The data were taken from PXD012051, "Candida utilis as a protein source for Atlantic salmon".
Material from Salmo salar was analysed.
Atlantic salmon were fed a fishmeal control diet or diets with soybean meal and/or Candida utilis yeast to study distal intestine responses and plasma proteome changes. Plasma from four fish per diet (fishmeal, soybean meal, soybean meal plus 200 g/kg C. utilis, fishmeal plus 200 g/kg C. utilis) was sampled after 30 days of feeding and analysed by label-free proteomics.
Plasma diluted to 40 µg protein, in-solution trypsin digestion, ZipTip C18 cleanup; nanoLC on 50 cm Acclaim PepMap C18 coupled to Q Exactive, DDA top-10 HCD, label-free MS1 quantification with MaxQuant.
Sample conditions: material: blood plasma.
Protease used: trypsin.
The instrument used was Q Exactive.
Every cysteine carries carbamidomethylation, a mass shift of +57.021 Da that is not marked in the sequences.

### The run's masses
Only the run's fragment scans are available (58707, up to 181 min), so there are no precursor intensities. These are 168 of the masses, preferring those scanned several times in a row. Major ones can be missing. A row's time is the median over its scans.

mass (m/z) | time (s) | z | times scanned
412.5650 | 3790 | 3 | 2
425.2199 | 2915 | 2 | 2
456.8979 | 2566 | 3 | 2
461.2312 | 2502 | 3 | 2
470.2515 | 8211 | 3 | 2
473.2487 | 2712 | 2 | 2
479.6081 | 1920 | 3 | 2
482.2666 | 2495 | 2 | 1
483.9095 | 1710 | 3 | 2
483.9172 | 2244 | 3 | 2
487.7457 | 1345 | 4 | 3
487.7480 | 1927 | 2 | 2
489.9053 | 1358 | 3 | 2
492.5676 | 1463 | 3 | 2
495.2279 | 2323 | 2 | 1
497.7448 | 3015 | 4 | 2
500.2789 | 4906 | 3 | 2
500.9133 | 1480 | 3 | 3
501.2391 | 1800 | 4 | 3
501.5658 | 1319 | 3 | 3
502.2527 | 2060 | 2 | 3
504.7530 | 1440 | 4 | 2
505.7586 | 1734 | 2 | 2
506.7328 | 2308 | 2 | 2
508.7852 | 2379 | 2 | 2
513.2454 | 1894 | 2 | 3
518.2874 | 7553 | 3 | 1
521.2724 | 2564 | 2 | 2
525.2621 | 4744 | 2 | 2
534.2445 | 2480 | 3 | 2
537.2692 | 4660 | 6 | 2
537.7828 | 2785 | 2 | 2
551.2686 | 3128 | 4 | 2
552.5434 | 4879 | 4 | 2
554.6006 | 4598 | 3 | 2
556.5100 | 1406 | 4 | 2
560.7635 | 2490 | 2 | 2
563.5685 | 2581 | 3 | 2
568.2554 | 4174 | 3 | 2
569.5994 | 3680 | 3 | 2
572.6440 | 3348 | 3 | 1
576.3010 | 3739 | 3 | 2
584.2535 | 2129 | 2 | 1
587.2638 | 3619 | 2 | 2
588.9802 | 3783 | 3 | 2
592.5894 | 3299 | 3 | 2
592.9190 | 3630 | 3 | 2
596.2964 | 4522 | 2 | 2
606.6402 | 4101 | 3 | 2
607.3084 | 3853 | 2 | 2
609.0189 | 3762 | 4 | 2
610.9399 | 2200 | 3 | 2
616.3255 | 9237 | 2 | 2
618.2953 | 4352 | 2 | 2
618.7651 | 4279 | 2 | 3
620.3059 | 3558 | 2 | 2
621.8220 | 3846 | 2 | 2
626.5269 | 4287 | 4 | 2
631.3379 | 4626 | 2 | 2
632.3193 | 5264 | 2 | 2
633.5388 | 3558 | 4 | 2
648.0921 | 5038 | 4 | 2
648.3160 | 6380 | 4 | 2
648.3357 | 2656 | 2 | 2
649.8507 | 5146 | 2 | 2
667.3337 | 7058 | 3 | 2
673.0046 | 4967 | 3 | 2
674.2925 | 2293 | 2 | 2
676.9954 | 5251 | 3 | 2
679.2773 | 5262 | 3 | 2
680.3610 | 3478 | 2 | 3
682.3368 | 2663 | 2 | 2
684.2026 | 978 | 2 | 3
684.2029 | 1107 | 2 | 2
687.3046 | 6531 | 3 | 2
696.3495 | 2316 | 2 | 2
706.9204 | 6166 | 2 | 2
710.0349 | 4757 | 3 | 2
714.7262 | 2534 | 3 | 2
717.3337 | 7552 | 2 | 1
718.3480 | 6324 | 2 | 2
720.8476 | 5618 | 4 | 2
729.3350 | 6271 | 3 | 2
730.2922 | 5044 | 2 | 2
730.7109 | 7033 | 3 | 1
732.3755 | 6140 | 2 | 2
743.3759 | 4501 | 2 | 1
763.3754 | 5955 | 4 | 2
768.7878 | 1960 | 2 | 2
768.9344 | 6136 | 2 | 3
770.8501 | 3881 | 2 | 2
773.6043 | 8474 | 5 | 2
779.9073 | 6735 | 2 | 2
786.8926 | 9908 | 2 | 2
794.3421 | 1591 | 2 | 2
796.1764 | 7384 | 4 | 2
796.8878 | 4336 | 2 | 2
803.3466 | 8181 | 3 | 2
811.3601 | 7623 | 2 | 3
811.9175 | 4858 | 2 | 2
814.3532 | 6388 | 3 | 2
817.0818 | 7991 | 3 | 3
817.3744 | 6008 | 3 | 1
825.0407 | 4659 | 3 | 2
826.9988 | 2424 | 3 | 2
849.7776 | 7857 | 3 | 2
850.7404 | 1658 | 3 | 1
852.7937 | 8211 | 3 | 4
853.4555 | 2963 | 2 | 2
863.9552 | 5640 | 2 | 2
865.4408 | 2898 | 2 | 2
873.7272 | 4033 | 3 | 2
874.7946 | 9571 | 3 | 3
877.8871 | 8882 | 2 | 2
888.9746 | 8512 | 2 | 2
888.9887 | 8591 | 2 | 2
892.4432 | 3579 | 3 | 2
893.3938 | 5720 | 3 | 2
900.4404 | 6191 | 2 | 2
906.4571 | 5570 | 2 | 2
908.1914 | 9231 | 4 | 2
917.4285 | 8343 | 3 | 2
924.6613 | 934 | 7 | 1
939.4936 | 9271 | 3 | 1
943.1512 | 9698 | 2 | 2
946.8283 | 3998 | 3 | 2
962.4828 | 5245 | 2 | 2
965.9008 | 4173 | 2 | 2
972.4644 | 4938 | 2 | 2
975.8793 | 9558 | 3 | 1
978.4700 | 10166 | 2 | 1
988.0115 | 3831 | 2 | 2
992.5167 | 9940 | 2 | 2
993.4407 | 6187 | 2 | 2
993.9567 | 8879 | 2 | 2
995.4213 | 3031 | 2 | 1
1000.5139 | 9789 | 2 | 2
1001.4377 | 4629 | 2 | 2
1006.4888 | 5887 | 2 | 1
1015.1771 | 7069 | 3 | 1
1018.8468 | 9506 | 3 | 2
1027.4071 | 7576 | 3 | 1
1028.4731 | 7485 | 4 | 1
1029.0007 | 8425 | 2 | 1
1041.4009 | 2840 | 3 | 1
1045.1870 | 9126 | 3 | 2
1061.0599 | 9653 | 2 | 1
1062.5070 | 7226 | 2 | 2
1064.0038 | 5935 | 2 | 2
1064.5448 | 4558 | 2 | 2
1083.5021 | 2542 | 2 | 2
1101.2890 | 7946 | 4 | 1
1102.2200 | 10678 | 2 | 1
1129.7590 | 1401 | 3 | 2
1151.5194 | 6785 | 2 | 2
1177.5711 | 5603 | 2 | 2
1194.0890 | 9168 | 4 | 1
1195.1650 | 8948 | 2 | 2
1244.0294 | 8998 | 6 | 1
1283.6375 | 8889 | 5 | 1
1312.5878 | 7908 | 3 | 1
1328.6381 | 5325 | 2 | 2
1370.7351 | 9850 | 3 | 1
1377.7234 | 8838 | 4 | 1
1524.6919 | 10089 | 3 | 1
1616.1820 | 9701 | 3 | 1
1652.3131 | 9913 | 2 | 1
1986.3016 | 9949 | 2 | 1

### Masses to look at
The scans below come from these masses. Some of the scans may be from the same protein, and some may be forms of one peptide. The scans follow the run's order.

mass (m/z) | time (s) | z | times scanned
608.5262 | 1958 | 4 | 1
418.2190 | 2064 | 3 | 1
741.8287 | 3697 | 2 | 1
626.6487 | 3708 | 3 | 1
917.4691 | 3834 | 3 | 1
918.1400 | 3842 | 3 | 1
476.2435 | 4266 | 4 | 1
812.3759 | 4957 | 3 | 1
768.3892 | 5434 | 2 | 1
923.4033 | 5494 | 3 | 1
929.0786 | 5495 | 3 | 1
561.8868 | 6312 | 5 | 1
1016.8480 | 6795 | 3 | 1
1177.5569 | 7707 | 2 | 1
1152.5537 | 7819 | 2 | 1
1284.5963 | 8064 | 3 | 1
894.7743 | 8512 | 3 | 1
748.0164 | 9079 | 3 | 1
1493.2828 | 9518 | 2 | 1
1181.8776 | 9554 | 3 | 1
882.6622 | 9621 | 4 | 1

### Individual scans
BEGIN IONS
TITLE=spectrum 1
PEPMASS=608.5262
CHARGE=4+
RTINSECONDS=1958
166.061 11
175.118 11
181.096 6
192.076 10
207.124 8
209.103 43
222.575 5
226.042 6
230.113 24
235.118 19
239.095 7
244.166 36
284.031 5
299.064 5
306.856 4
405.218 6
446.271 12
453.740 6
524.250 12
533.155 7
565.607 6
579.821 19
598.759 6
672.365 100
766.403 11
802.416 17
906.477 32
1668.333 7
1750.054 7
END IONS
Peptide call: AHCDFSTGHTCIHPHPESIAR selected as M+1
Match probability: 90%
Ion assignments:
175.118,y1 +R
446.271,y4 +SIA
672.365,y6 +PE
405.218,y7(2+) +H
906.477,y8 +P
453.740,y8(2+)
209.103,b2 +AH
207.124,int. HP-CO
235.118,int. HP

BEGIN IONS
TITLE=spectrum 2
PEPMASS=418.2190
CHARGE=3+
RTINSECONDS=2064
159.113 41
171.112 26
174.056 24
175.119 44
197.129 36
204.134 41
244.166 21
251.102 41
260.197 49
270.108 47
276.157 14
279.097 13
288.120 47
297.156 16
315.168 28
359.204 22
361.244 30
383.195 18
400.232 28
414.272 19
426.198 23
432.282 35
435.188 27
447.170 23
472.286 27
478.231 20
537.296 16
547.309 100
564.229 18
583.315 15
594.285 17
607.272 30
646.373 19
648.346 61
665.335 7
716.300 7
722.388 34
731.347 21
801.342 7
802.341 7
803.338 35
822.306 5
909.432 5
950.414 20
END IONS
Peptide call: AKDYEVDATIK
Match probability: 99%
Ion assignments:
260.197,y2 +IK
361.244,y3 +T
432.282,y4 +A
547.309,y5 +D
646.373,y6 +V
315.168,b3 +AKD
478.231,b4 +Y
607.272,b5 +E
414.272,y4-H2O
297.156,b3-H2O
270.108,int. DAT-H2O
288.120,int. DAT

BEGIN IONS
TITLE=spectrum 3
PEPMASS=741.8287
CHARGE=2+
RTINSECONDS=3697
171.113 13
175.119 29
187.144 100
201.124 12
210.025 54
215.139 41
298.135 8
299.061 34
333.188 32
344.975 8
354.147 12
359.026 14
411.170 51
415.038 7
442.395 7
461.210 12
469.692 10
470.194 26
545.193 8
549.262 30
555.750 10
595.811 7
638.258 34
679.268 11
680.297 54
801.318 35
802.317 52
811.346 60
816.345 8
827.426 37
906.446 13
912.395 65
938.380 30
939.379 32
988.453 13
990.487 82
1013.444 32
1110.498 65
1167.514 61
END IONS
Peptide call: SDLGPTTMMSEGTR
Match probability: 99%
Ion assignments:
175.119,y1 +R
333.188,y3 +GT
549.262,y5 +SE
680.297,y6 +M
811.346,y7 +M
912.395,y8 +T
1013.444,y9 +T
1110.498,y10 +P
555.750,y10(2+)
1167.514,y11 +G
298.135,b3-H2O

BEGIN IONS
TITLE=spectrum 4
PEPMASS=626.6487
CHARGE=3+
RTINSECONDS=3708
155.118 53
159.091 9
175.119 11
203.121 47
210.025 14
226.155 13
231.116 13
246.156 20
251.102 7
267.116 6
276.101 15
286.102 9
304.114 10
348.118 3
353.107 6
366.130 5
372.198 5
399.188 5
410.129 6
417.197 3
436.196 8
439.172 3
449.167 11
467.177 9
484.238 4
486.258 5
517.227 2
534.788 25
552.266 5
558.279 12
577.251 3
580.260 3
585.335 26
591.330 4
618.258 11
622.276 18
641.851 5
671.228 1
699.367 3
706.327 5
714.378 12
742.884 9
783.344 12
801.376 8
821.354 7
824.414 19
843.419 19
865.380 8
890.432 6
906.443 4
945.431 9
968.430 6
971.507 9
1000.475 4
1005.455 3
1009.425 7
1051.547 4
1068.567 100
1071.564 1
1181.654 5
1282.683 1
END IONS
Peptide call: VMYSDTLPKEEPIEAR
Match probability: 99%
Ion assignments:
175.119,y1 +R
246.156,y2 +A
585.335,y5 +PIE
714.378,y6 +E
843.419,y7 +E
971.507,y8 +K
486.258,y8(2+)
1068.567,y9 +P
534.788,y9(2+)
1181.654,y10 +L
591.330,y10(2+)
641.851,y11(2+) +T
699.367,y12(2+) +D
742.884,y13(2+) +S
824.414,y14(2+) +Y
231.116,b2 +VM
1051.547,y9-NH3
203.121,a2
226.155,int. PK
251.102,int. YS
286.102,int. SDT-H2O
304.114,int. SDT
348.118,int. YSD-H2O
366.130,int. YSD
417.197,int. SDTL
467.177,int. YSDT
484.238,int. PKEE
Probably mixed in: QDGSGWWM[Oxidation]NR (2+, m/z 626.76): y3 436.196, y4 622.276, y6 865.380, y8 1009.425

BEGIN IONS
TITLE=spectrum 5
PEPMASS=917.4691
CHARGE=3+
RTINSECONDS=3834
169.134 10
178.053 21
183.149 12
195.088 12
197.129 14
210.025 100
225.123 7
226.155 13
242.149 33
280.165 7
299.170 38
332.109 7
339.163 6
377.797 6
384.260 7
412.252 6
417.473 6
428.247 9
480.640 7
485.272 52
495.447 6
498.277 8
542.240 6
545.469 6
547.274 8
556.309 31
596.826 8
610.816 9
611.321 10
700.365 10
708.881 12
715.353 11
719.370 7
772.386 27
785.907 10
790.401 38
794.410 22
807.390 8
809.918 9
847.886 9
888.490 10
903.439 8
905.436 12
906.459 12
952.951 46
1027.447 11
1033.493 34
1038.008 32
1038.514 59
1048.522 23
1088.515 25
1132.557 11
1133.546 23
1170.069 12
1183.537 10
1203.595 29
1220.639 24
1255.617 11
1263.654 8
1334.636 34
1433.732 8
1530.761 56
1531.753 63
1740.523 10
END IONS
Peptide call: LQGLKDQVNSHPVMAVQDAYAGPSPK
Match probability: 99%
Ion assignments:
428.247,y4
485.272,y5 +G
556.309,y6 +A
719.370,y7 +Y
790.401,y8 +A
905.436,y9 +D
1033.493,y10 +Q
1132.557,y11 +V
1203.595,y12 +A
1334.636,y13 +M
1530.761,y15 +PV
1048.522,y20(2+)
1170.069,y22(2+) +KD
242.149,b2 +LQ
299.170,b3 +G
412.252,b4 +L
1220.639,b11
610.816,b11(2+)
708.881,b13(2+) +PV
809.918,b15(2+) +MA
1133.546,b21(2+)
226.155,y2-H2O
772.386,y8-H2O
225.123,b2-NH3
700.365,b13-NH3(2+)
384.260,a4
169.134,int. PV-CO
197.129,int. PV
339.163,int. GPSP
611.321,b11(2+) M+1
1531.753,y15 M+1

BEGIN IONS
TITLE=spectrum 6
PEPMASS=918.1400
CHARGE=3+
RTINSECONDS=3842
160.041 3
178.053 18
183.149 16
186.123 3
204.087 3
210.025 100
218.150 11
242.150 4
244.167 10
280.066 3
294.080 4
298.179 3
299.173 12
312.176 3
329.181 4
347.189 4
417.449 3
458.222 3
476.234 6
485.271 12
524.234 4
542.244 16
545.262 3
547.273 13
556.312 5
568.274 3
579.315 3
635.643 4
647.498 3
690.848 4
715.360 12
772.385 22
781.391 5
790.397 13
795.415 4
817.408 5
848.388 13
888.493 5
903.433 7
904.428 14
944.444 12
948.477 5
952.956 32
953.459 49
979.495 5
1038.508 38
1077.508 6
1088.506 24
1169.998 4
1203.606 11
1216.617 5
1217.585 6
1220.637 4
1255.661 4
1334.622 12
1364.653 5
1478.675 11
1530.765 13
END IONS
Peptide call: LQGLKDQVNSHPVMAVQDAYAGPSPK selected as M+2
Match probability: 90%
Ion assignments:
244.167,y2 +PK
485.271,y5 +GPS
556.312,y6 +A
790.397,y8 +AY
1203.606,y12
1334.622,y13 +M
1530.765,y15 +PV
242.150,b2 +LQ
299.173,b3 +G
1220.637,b11
772.385,y8-H2O

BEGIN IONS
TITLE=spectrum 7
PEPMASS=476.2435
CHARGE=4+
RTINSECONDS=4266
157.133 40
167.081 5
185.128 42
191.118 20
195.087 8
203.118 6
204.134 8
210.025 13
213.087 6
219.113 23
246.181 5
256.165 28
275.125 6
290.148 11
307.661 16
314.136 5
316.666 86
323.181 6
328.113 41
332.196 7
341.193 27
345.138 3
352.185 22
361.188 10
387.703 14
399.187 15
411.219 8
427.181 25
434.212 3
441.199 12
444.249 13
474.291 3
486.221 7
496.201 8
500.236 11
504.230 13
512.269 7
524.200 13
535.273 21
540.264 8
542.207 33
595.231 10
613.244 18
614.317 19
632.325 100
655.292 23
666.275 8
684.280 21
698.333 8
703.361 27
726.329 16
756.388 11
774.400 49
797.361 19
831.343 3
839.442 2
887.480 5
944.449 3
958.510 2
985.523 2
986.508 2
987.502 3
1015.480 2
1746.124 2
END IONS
Peptide call: IPDDVDAAFAIAAPGHHGK
Match probability: 99%
Ion assignments:
204.134,y2 +GK
341.193,y3 +H
535.273,y5 +GH
632.325,y6 +P
316.666,y6(2+)
703.361,y7 +A
352.185,y7(2+)
774.400,y8 +A
387.703,y8(2+)
887.480,y9 +I
444.249,y9(2+)
958.510,y10 +A
441.199,b4
540.264,b5 +V
655.292,b6 +D
726.329,b7 +A
797.361,b8 +A
1015.480,b10 +FA
323.181,y3-H2O
512.269,a5
698.333,a7
157.133,int. AI-CO
185.128,int. AI
191.118,int. AF-CO
195.087,int. GH
213.087,int. PD
219.113,int. AF
256.165,int. AIA
275.125,int. HH
290.148,int. AAF
328.113,int. PDD
332.196,int. FAI
361.188,int. AAFA
427.181,int. PDDV
486.221,int. PGHHG
542.207,int. PDDVD
613.244,int. PDDVDA

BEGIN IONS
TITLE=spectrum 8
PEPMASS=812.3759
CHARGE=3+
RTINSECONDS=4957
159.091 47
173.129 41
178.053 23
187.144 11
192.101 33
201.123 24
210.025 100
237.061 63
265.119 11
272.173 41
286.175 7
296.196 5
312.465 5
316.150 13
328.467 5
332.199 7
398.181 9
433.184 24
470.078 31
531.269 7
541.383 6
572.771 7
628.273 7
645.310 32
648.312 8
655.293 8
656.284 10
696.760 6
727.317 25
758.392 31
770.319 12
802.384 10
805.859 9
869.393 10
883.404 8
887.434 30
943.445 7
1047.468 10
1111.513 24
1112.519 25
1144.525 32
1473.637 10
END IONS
Peptide call: YTWLPYHGASNPCELNCVPR selected as M+1
Match probability: 99%
Ion assignments:
272.173,y2 +PR
531.269,y4 +CV
645.310,y5 +N
758.392,y6 +L
887.434,y7 +E
1047.468,y8 +C
1144.525,y9 +P
572.771,y9(2+)
1473.637,y13
805.859,y14(2+) +H
265.119,b2 +YT
433.184,b3-H2O
943.445,b7-H2O
398.181,int. PYH
159.091,W immonium

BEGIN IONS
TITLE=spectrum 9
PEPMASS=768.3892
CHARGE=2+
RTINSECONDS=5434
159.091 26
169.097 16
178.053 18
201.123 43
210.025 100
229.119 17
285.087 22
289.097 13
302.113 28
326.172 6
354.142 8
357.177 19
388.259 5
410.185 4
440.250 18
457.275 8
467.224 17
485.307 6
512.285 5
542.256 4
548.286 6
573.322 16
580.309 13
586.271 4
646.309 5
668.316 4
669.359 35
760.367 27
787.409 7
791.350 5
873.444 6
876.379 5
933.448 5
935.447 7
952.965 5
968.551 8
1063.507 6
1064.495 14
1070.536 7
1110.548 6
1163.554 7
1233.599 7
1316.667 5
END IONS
Peptide call: unknown

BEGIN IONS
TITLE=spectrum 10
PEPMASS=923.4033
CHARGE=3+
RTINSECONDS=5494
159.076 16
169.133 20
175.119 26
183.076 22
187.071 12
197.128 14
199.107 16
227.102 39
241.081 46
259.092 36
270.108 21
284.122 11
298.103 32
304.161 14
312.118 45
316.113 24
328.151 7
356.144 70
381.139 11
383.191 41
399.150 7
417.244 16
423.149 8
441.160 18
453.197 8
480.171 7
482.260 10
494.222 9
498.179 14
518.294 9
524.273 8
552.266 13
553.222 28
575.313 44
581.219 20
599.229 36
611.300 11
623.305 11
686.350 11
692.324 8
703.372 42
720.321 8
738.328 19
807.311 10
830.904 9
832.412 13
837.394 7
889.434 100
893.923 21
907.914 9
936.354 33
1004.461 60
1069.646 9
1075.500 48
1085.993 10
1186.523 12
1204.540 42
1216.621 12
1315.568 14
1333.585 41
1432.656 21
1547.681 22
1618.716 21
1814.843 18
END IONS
Peptide call: [Gln->pyro-Glu]-QAEEGTPEEPVADVEEADGEQGTLER
Match probability: 99%
Ion assignments:
175.119,y1 +R
304.161,y2 +E
417.244,y3 +L
518.294,y4 +T
575.313,y5 +G
703.372,y6 +Q
832.412,y7 +E
889.434,y8 +G
1004.461,y9 +D
1075.500,y10 +A
1204.540,y11 +E
1333.585,y12 +E
1432.656,y13 +V
1547.681,y14 +D
1618.716,y15 +A
1814.843,y17 +PV
907.914,y17(2+)
183.076,b2 +[Gln->pyro-Glu]-QA
312.118,b3 +E
441.160,b4 +E
498.179,b5 +G
599.229,b6 +T
686.350,y6-NH3
494.222,y9-NH3(2+)
1186.523,y11-H2O
1315.568,y12-H2O
423.149,b4-H2O
480.171,b5-H2O
581.219,b6-H2O
807.311,b8-H2O
936.354,b9-H2O
284.122,a3
159.076,int. GT
169.133,int. PV-CO
187.071,int. EG
197.128,int. PV
199.107,int. TP
227.102,int. PE
241.081,int. EE-H2O
259.092,int. EE
298.103,int. EEG-H2O
316.113,int. EEG
328.151,int. TPE
356.144,int. PEE
383.191,int. PVAD
453.197,int. PEEP
482.260,int. PVADV
552.266,int. PEEPV
611.300,int. PVADVE
623.305,int. PEEPVA

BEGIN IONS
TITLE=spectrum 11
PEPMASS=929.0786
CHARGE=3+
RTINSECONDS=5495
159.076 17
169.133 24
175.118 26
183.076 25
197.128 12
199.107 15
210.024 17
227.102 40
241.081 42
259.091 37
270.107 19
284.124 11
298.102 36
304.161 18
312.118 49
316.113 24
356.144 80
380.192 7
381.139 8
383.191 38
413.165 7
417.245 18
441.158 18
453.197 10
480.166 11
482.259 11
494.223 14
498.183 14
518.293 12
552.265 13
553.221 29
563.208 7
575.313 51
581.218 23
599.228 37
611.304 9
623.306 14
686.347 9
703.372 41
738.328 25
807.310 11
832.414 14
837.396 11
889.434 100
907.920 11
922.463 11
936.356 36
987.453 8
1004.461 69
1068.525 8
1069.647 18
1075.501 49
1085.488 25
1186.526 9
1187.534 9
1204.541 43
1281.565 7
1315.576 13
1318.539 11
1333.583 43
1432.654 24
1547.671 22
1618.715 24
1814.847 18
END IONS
Against scan 10, the neutral mass is about 17.03 Da heavier. Shared peaks include scan 10's y10, y11, y12, y13, y14, y15, y17 and y17(2+).
Peptide call: QAEEGTPEEPVADVEEADGEQGTLER
Match probability: 99%
Ion assignments:
175.118,y1 +R
304.161,y2 +E
417.245,y3 +L
518.293,y4 +T
575.313,y5 +G
703.372,y6 +Q
832.414,y7 +E
889.434,y8 +G
1004.461,y9 +D
1075.501,y10 +A
1204.541,y11 +E
1333.583,y12 +E
1432.654,y13 +V
1547.671,y14 +D
1618.715,y15 +A
1814.847,y17 +PV
907.920,y17(2+)
1085.488,y20(2+) +PEE
686.347,y6-NH3
494.223,y9-NH3(2+)
1186.526,y11-H2O
1315.576,y12-H2O
183.076,b2-NH3
312.118,b3-NH3
441.158,b4-NH3
498.183,b5-NH3
599.228,b6-NH3
159.076,int. GT
169.133,int. PV-CO
197.128,int. PV
199.107,int. TP
227.102,int. PE
241.081,int. EE-H2O
259.091,int. EE
298.102,int. EEG-H2O
316.113,int. EEG
356.144,int. PEE
383.191,int. PVAD
453.197,int. PEEP
482.259,int. PVADV
552.265,int. PEEPV
611.304,int. PVADVE
623.306,int. PEEPVA
1187.534,y11-H2O M+1

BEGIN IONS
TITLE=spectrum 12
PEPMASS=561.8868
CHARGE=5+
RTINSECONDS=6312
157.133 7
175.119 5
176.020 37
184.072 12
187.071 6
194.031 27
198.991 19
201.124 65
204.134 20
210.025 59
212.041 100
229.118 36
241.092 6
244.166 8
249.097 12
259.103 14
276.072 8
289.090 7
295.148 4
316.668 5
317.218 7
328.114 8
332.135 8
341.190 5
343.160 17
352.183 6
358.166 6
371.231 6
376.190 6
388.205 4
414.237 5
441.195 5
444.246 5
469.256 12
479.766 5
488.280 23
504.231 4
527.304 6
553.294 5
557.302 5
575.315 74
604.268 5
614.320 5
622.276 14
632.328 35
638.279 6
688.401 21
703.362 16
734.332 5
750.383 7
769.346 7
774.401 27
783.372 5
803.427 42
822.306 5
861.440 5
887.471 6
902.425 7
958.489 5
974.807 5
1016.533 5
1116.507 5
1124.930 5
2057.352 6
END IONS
Peptide call: DINVGFEKIPDDVDAAFAIAAPGHHGK selected as M+1
Match probability: 90%
Ion assignments:
204.134,y2 +GK
341.190,y3 +H
632.328,y6 +PGH
316.668,y6(2+)
703.362,y7 +A
352.183,y7(2+)
774.401,y8 +A
887.471,y9 +I
444.246,y9(2+)
479.766,y10(2+) +A
553.294,y11(2+) +F
229.118,b2 +DI
343.160,b3 +N
1016.533,b9
557.302,b10(2+) +P
201.124,a2
328.114,int. PDD
371.231,int. EKI
441.195,int. IPDD

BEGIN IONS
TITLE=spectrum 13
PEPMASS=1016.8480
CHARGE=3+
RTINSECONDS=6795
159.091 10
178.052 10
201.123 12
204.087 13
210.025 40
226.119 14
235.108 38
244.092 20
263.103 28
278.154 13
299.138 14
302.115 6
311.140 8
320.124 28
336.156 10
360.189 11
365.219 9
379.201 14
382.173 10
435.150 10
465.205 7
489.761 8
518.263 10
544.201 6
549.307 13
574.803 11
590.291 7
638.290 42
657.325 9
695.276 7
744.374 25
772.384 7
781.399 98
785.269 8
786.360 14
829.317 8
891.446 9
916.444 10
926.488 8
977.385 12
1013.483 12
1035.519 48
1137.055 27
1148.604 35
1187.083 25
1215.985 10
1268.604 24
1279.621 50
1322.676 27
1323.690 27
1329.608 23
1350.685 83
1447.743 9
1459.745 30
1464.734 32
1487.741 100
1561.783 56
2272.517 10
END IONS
Peptide call: [Gln->pyro-Glu]-QRPTGDNIIGIMAHPPVAYEEVQGITMK
Match probability: 90%
Ion assignments:
278.154,y2 +MK
379.201,y3 +T
549.307,y5 +GI
1268.604,y11
1464.734,y13 +PV
1561.783,y14 +P
781.399,y14(2+)
638.290,b6
489.761,b9(2+) +NII
1035.519,b10 +G
518.263,b10(2+)
1148.604,b11 +I
574.803,b11(2+)
1350.685,b13 +MA
1487.741,b14 +H
744.374,b14(2+)
926.488,b18(2+)
1137.055,b21(2+) +YEE
590.291,y10-H2O(2+)
772.384,y14-H2O(2+)
311.140,b6-NH3(2+)
1459.745,a14
235.108,int. AY
365.219,int. PPVA
657.325,int. PPVAYE

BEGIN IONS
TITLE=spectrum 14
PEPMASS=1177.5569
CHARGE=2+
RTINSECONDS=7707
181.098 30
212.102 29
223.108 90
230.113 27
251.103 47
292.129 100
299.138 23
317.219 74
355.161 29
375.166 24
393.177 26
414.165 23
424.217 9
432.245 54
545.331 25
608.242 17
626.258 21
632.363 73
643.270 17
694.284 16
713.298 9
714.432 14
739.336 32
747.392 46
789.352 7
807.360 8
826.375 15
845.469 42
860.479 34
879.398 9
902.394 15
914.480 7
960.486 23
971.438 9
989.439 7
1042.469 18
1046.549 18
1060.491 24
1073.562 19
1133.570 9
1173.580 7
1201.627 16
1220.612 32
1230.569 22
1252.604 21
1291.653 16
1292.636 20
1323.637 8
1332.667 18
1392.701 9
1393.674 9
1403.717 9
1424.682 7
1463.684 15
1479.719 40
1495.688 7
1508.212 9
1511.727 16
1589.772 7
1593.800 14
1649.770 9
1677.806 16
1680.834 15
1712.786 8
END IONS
Peptide call: no confident match

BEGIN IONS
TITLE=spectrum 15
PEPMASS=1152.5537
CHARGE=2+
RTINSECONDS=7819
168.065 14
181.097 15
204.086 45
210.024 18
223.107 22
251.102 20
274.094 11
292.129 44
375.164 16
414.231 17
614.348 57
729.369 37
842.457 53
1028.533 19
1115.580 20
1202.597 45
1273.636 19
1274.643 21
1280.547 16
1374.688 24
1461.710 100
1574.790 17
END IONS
Peptide call: SYYQTSISTASSWLDSID[Dehydrated]GLK
Match probability: 85%
Ion assignments:
414.231,y4
614.348,y6 +SI
729.369,y7 +D
842.457,y8 +L
1028.533,y9 +W
1115.580,y10 +S
1202.597,y11 +S
1273.636,y12 +A
1374.688,y13 +T
1461.710,y14 +S
1574.790,y15 +I
251.102,b2 +SY
223.107,a2
292.129,int. YQ
1274.643,y12 M+1

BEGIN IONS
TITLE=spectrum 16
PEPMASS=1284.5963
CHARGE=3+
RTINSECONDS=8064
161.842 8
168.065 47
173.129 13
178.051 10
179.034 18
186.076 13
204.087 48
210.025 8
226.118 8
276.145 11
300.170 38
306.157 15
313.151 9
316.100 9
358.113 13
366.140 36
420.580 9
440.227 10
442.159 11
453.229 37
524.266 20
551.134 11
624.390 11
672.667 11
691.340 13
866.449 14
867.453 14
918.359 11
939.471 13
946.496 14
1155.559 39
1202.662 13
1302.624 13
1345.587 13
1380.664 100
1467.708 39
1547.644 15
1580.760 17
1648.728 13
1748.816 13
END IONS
Peptide call: HVWFGETINGGTEFAYNDETLSPQSMATQLAFMR selected as M+3
Match probability: 40%
Alternative assignments: HVWFGETIN[Deamidated]GGTEFAYNDETLSPQSMATQLAFMR selected as M+2 (prob. 15%)
Ion assignments, assuming the first:
306.157,y2 +MR
453.229,y3 +F
524.266,y4 +A
866.449,y7 +TQL
1155.559,y10 +SMA
1380.664,y12 +PQ
1467.708,y13 +S
313.151,int. SPQ
867.453,y7 M+1

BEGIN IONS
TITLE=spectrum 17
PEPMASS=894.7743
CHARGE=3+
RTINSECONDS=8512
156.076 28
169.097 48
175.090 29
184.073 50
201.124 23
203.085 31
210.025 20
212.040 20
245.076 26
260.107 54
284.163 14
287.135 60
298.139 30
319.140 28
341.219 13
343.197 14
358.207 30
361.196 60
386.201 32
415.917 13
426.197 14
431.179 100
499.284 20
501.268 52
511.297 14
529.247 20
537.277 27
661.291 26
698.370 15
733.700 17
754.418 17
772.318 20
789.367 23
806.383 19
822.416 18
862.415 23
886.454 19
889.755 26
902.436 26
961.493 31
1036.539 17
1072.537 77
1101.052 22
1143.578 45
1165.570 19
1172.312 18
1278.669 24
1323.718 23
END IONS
Peptide call: ATNVLSDTTVAAMTYAGILQDQVYH
Match probability: 90%
Ion assignments:
156.076,y1 +H
319.140,y2 +Y
661.291,y5 +DQV
902.436,y7 +LQ
1072.537,y9 +GI
1143.578,y10 +A
287.135,b3 +ATN
386.201,b4 +V
499.284,b5 +L
529.247,y4-NH3
772.318,y6-NH3
358.207,a4
343.197,int. TVAA

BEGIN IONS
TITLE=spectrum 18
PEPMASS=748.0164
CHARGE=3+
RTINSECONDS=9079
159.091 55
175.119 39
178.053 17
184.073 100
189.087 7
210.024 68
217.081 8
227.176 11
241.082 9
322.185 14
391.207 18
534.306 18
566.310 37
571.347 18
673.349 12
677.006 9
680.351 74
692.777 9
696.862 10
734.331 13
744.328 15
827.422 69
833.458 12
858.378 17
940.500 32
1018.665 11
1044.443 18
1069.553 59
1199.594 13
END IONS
Peptide call: TDIYHNNWEELFNMLFR
Match probability: 99%
Ion assignments:
175.119,y1 +R
322.185,y2 +F
566.310,y4 +ML
680.351,y5 +N
827.422,y6 +F
940.500,y7 +L
1069.553,y8 +E
217.081,b2 +TD
744.328,b6
858.378,b7 +N
1044.443,b8 +W
189.087,a2
159.091,W immonium

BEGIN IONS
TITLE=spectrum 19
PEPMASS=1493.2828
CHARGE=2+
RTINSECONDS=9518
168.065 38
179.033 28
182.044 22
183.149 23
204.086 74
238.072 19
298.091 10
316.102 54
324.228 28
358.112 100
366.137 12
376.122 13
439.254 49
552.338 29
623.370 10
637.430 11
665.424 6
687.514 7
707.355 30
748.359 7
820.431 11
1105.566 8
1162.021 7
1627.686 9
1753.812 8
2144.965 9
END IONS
Peptide call: LPILDIAPLDIGGADQEFGLDIGPVCFK selected as M+2
Match probability: 55%
Ion assignments:
707.355,y6
820.431,y7 +I
1105.566,y10 +GLD
324.228,b3 +LPI
552.338,b5 +LD
665.424,b6 +I
183.149,a2
637.430,a6
439.254,int. PILD

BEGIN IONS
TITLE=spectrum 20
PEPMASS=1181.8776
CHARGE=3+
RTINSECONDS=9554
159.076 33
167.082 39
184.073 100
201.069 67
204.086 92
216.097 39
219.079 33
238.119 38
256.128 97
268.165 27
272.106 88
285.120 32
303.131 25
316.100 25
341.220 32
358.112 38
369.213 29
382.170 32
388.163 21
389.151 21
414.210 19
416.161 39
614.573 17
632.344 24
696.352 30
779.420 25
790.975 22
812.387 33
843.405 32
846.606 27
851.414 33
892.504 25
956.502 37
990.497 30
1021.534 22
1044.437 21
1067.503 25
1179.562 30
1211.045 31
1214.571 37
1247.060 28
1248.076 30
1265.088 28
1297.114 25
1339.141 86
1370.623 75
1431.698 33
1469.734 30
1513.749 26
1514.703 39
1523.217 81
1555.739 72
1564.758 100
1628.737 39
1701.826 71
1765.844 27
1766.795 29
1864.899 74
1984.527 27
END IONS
Peptide call: MSAGSPSALFTAYTDIYHNNWEELFNM[Oxidation]LFR selected as M+2
Match probability: 90%
Ion assignments:
696.352,y5
843.405,y6 +F
956.502,y7 +L
1214.571,y9 +EE
1514.703,y11 +NW
1628.737,y12 +N
1765.844,y13 +H
1211.045,y18(2+)
1297.114,y20(2+) +TA
1370.623,y21(2+) +F
219.079,b2 +MS
779.420,y6-CH4SO
892.504,y7-CH4SO
1564.758,y12-CH4SO
1265.088,y20-CH4SO(2+)
201.069,b2-H2O
272.106,b3-H2O
416.161,b5-H2O
216.097,int. SAG
238.119,int. PSA-H2O
256.128,int. PSA
303.131,int. SAGS
369.213,int. PSAL
414.210,int. IYH

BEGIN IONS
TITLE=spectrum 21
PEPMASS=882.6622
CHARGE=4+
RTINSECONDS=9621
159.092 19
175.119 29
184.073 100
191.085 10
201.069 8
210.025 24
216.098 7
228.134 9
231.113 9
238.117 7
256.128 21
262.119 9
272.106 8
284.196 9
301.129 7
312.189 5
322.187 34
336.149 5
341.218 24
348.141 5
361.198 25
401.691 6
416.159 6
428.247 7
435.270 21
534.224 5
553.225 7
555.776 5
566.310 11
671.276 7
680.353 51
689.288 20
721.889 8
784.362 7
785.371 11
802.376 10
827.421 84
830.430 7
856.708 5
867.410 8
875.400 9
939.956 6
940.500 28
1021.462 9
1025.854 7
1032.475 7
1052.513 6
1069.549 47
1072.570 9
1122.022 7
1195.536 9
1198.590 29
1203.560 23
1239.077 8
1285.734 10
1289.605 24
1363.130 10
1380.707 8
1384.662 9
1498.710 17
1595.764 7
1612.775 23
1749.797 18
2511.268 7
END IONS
Peptide call: MSAGSPSALFTAYTDIYHN[Deamidated]NWEELFNMLFR selected as M+1
Match probability: 45%
Alternative assignments: MSAGSPSALFTAYTDIYHNNWEELFNMLFR selected as M+2 (prob. 35%); MSAGSPSALFTAYTDIYHNN[Deamidated]WEELFNMLFR selected as M+1 (prob. 10%)
Ion assignments, assuming the first:
175.119,y1 +R
322.187,y2 +F
435.270,y3 +L
566.310,y4 +M
680.353,y5 +N
827.421,y6 +F
940.500,y7 +L
1069.549,y8 +E
1198.590,y9 +E
1384.662,y10 +W
1498.710,y11 +N
1122.022,y17(2+)
1239.077,y19(2+) +AY
1363.130,y21(2+) +FT
689.288,b8
802.376,b9 +L
1052.513,y8-NH3
201.069,b2-H2O
272.106,b3-H2O
416.159,b5-H2O
671.276,b8-H2O
784.362,b9-H2O
1032.475,b11-H2O
191.085,a2
262.119,a3
216.098,int. SAG
238.117,int. PSA-H2O
256.128,int. PSA
301.129,int. YH
159.092,W immonium
785.371,b9-H2O M+1

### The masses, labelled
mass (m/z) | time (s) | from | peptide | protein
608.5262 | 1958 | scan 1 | AHCDFSTGHTCIHPHPESIAR selected as M+1 | Collagen alpha-2(I) chain isoform X1 (A0A1S3Q205)
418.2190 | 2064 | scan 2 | AKDYEVDATIK | Collagen alpha-2(I) chain isoform X1 (A0A1S3Q205)
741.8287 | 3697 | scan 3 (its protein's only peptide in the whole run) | SDLGPTTMMSEGTR | BLVRB (rests on one peptide)
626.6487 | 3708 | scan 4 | VMYSDTLPKEEPIEAR | Inter-alpha-trypsin inhibitor heavy chain H3 isoform X1 (A0A1S3L906)
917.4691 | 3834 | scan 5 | LQGLKDQVNSHPVMAVQDAYAGPSPK | Inter-alpha-trypsin inhibitor heavy chain H3 isoform X1 (A0A1S3L906)
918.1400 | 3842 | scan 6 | LQGLKDQVNSHPVMAVQDAYAGPSPK selected as M+2 | Inter-alpha-trypsin inhibitor heavy chain H3 isoform X1 (A0A1S3L906)
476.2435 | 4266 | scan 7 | IPDDVDAAFAIAAPGHHGK | Vitronectin (A0A1S3NSE7)
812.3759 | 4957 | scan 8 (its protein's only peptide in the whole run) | YTWLPYHGASNPCELNCVPR selected as M+1 | Papilin-like (A0A1S3M8B9) (rests on one peptide)
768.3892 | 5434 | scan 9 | unknown | -
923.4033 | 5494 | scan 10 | [Gln->pyro-Glu]-QAEEGTPEEPVADVEEADGEQGTLER | Apolipoprotein C-II (A0A1S3RXS9)
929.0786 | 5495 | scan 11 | QAEEGTPEEPVADVEEADGEQGTLER | Apolipoprotein C-II (A0A1S3RXS9)
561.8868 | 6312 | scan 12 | DINVGFEKIPDDVDAAFAIAAPGHHGK selected as M+1 | Vitronectin (A0A1S3NSE7)
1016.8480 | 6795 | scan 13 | [Gln->pyro-Glu]-QRPTGDNIIGIMAHPPVAYEEVQGITMK | Inter-alpha-trypsin inhibitor heavy chain H3 isoform X1 (A0A1S3L906)
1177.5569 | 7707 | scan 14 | unknown | -
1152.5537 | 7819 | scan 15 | SYYQTSISTASSWLDSID[Dehydrated]GLK | Apolipoprotein C-II (A0A1S3RXS9)
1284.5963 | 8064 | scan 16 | HVWFGETINGGTEFAYNDETLSPQSMATQLAFMR selected as M+3 (only a guess) | Collagen alpha-2(I) chain isoform X1 (A0A1S3Q205), if the peptide is right
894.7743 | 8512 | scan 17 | ATNVLSDTTVAAMTYAGILQDQVYH | Apolipoprotein C-II (A0A1S3RXS9)
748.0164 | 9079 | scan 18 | TDIYHNNWEELFNMLFR | Vitronectin (A0A1S3NSE7)
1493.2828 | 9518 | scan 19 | LPILDIAPLDIGGADQEFGLDIGPVCFK selected as M+2 (uncertain) | Collagen alpha-2(I) chain isoform X1 (A0A1S3Q205), if the peptide is right
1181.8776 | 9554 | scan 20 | MSAGSPSALFTAYTDIYHNNWEELFNM[Oxidation]LFR selected as M+2 | Vitronectin (A0A1S3NSE7)
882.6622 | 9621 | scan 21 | MSAGSPSALFTAYTDIYHN[Deamidated]NWEELFNMLFR selected as M+1 (uncertain) | Vitronectin (A0A1S3NSE7)

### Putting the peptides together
- Scans 1 and 2: 2 peptides of Collagen alpha-2(I) chain isoform X1 (LOC106588939, A0A1S3Q205). These scans cover residues 1120-1130 and 1183-1203 of its 1356 residues. Scans 16 and 19 may belong here too.
- Scans 4, 5, 6 and 13: 3 peptides of Inter-alpha-trypsin inhibitor heavy chain H3 isoform X1 (LOC106565161, A0A1S3L906). These scans cover residues 508-523, 609-634 and 832-859 of its 908 residues.
- Scans 7, 12, 18, 20 and 21: 4 peptides of Vitronectin (LOC106581031, A0A1S3NSE7). These scans cover residues 327-353 and 381-410 of its 680 residues.
- Scans 10, 11, 15 and 17: 3 peptides of Apolipoprotein C-II (LOC106605686, A0A1S3RXS9). These scans cover residues 95-120, 127-147 and 152-176 of its 181 residues.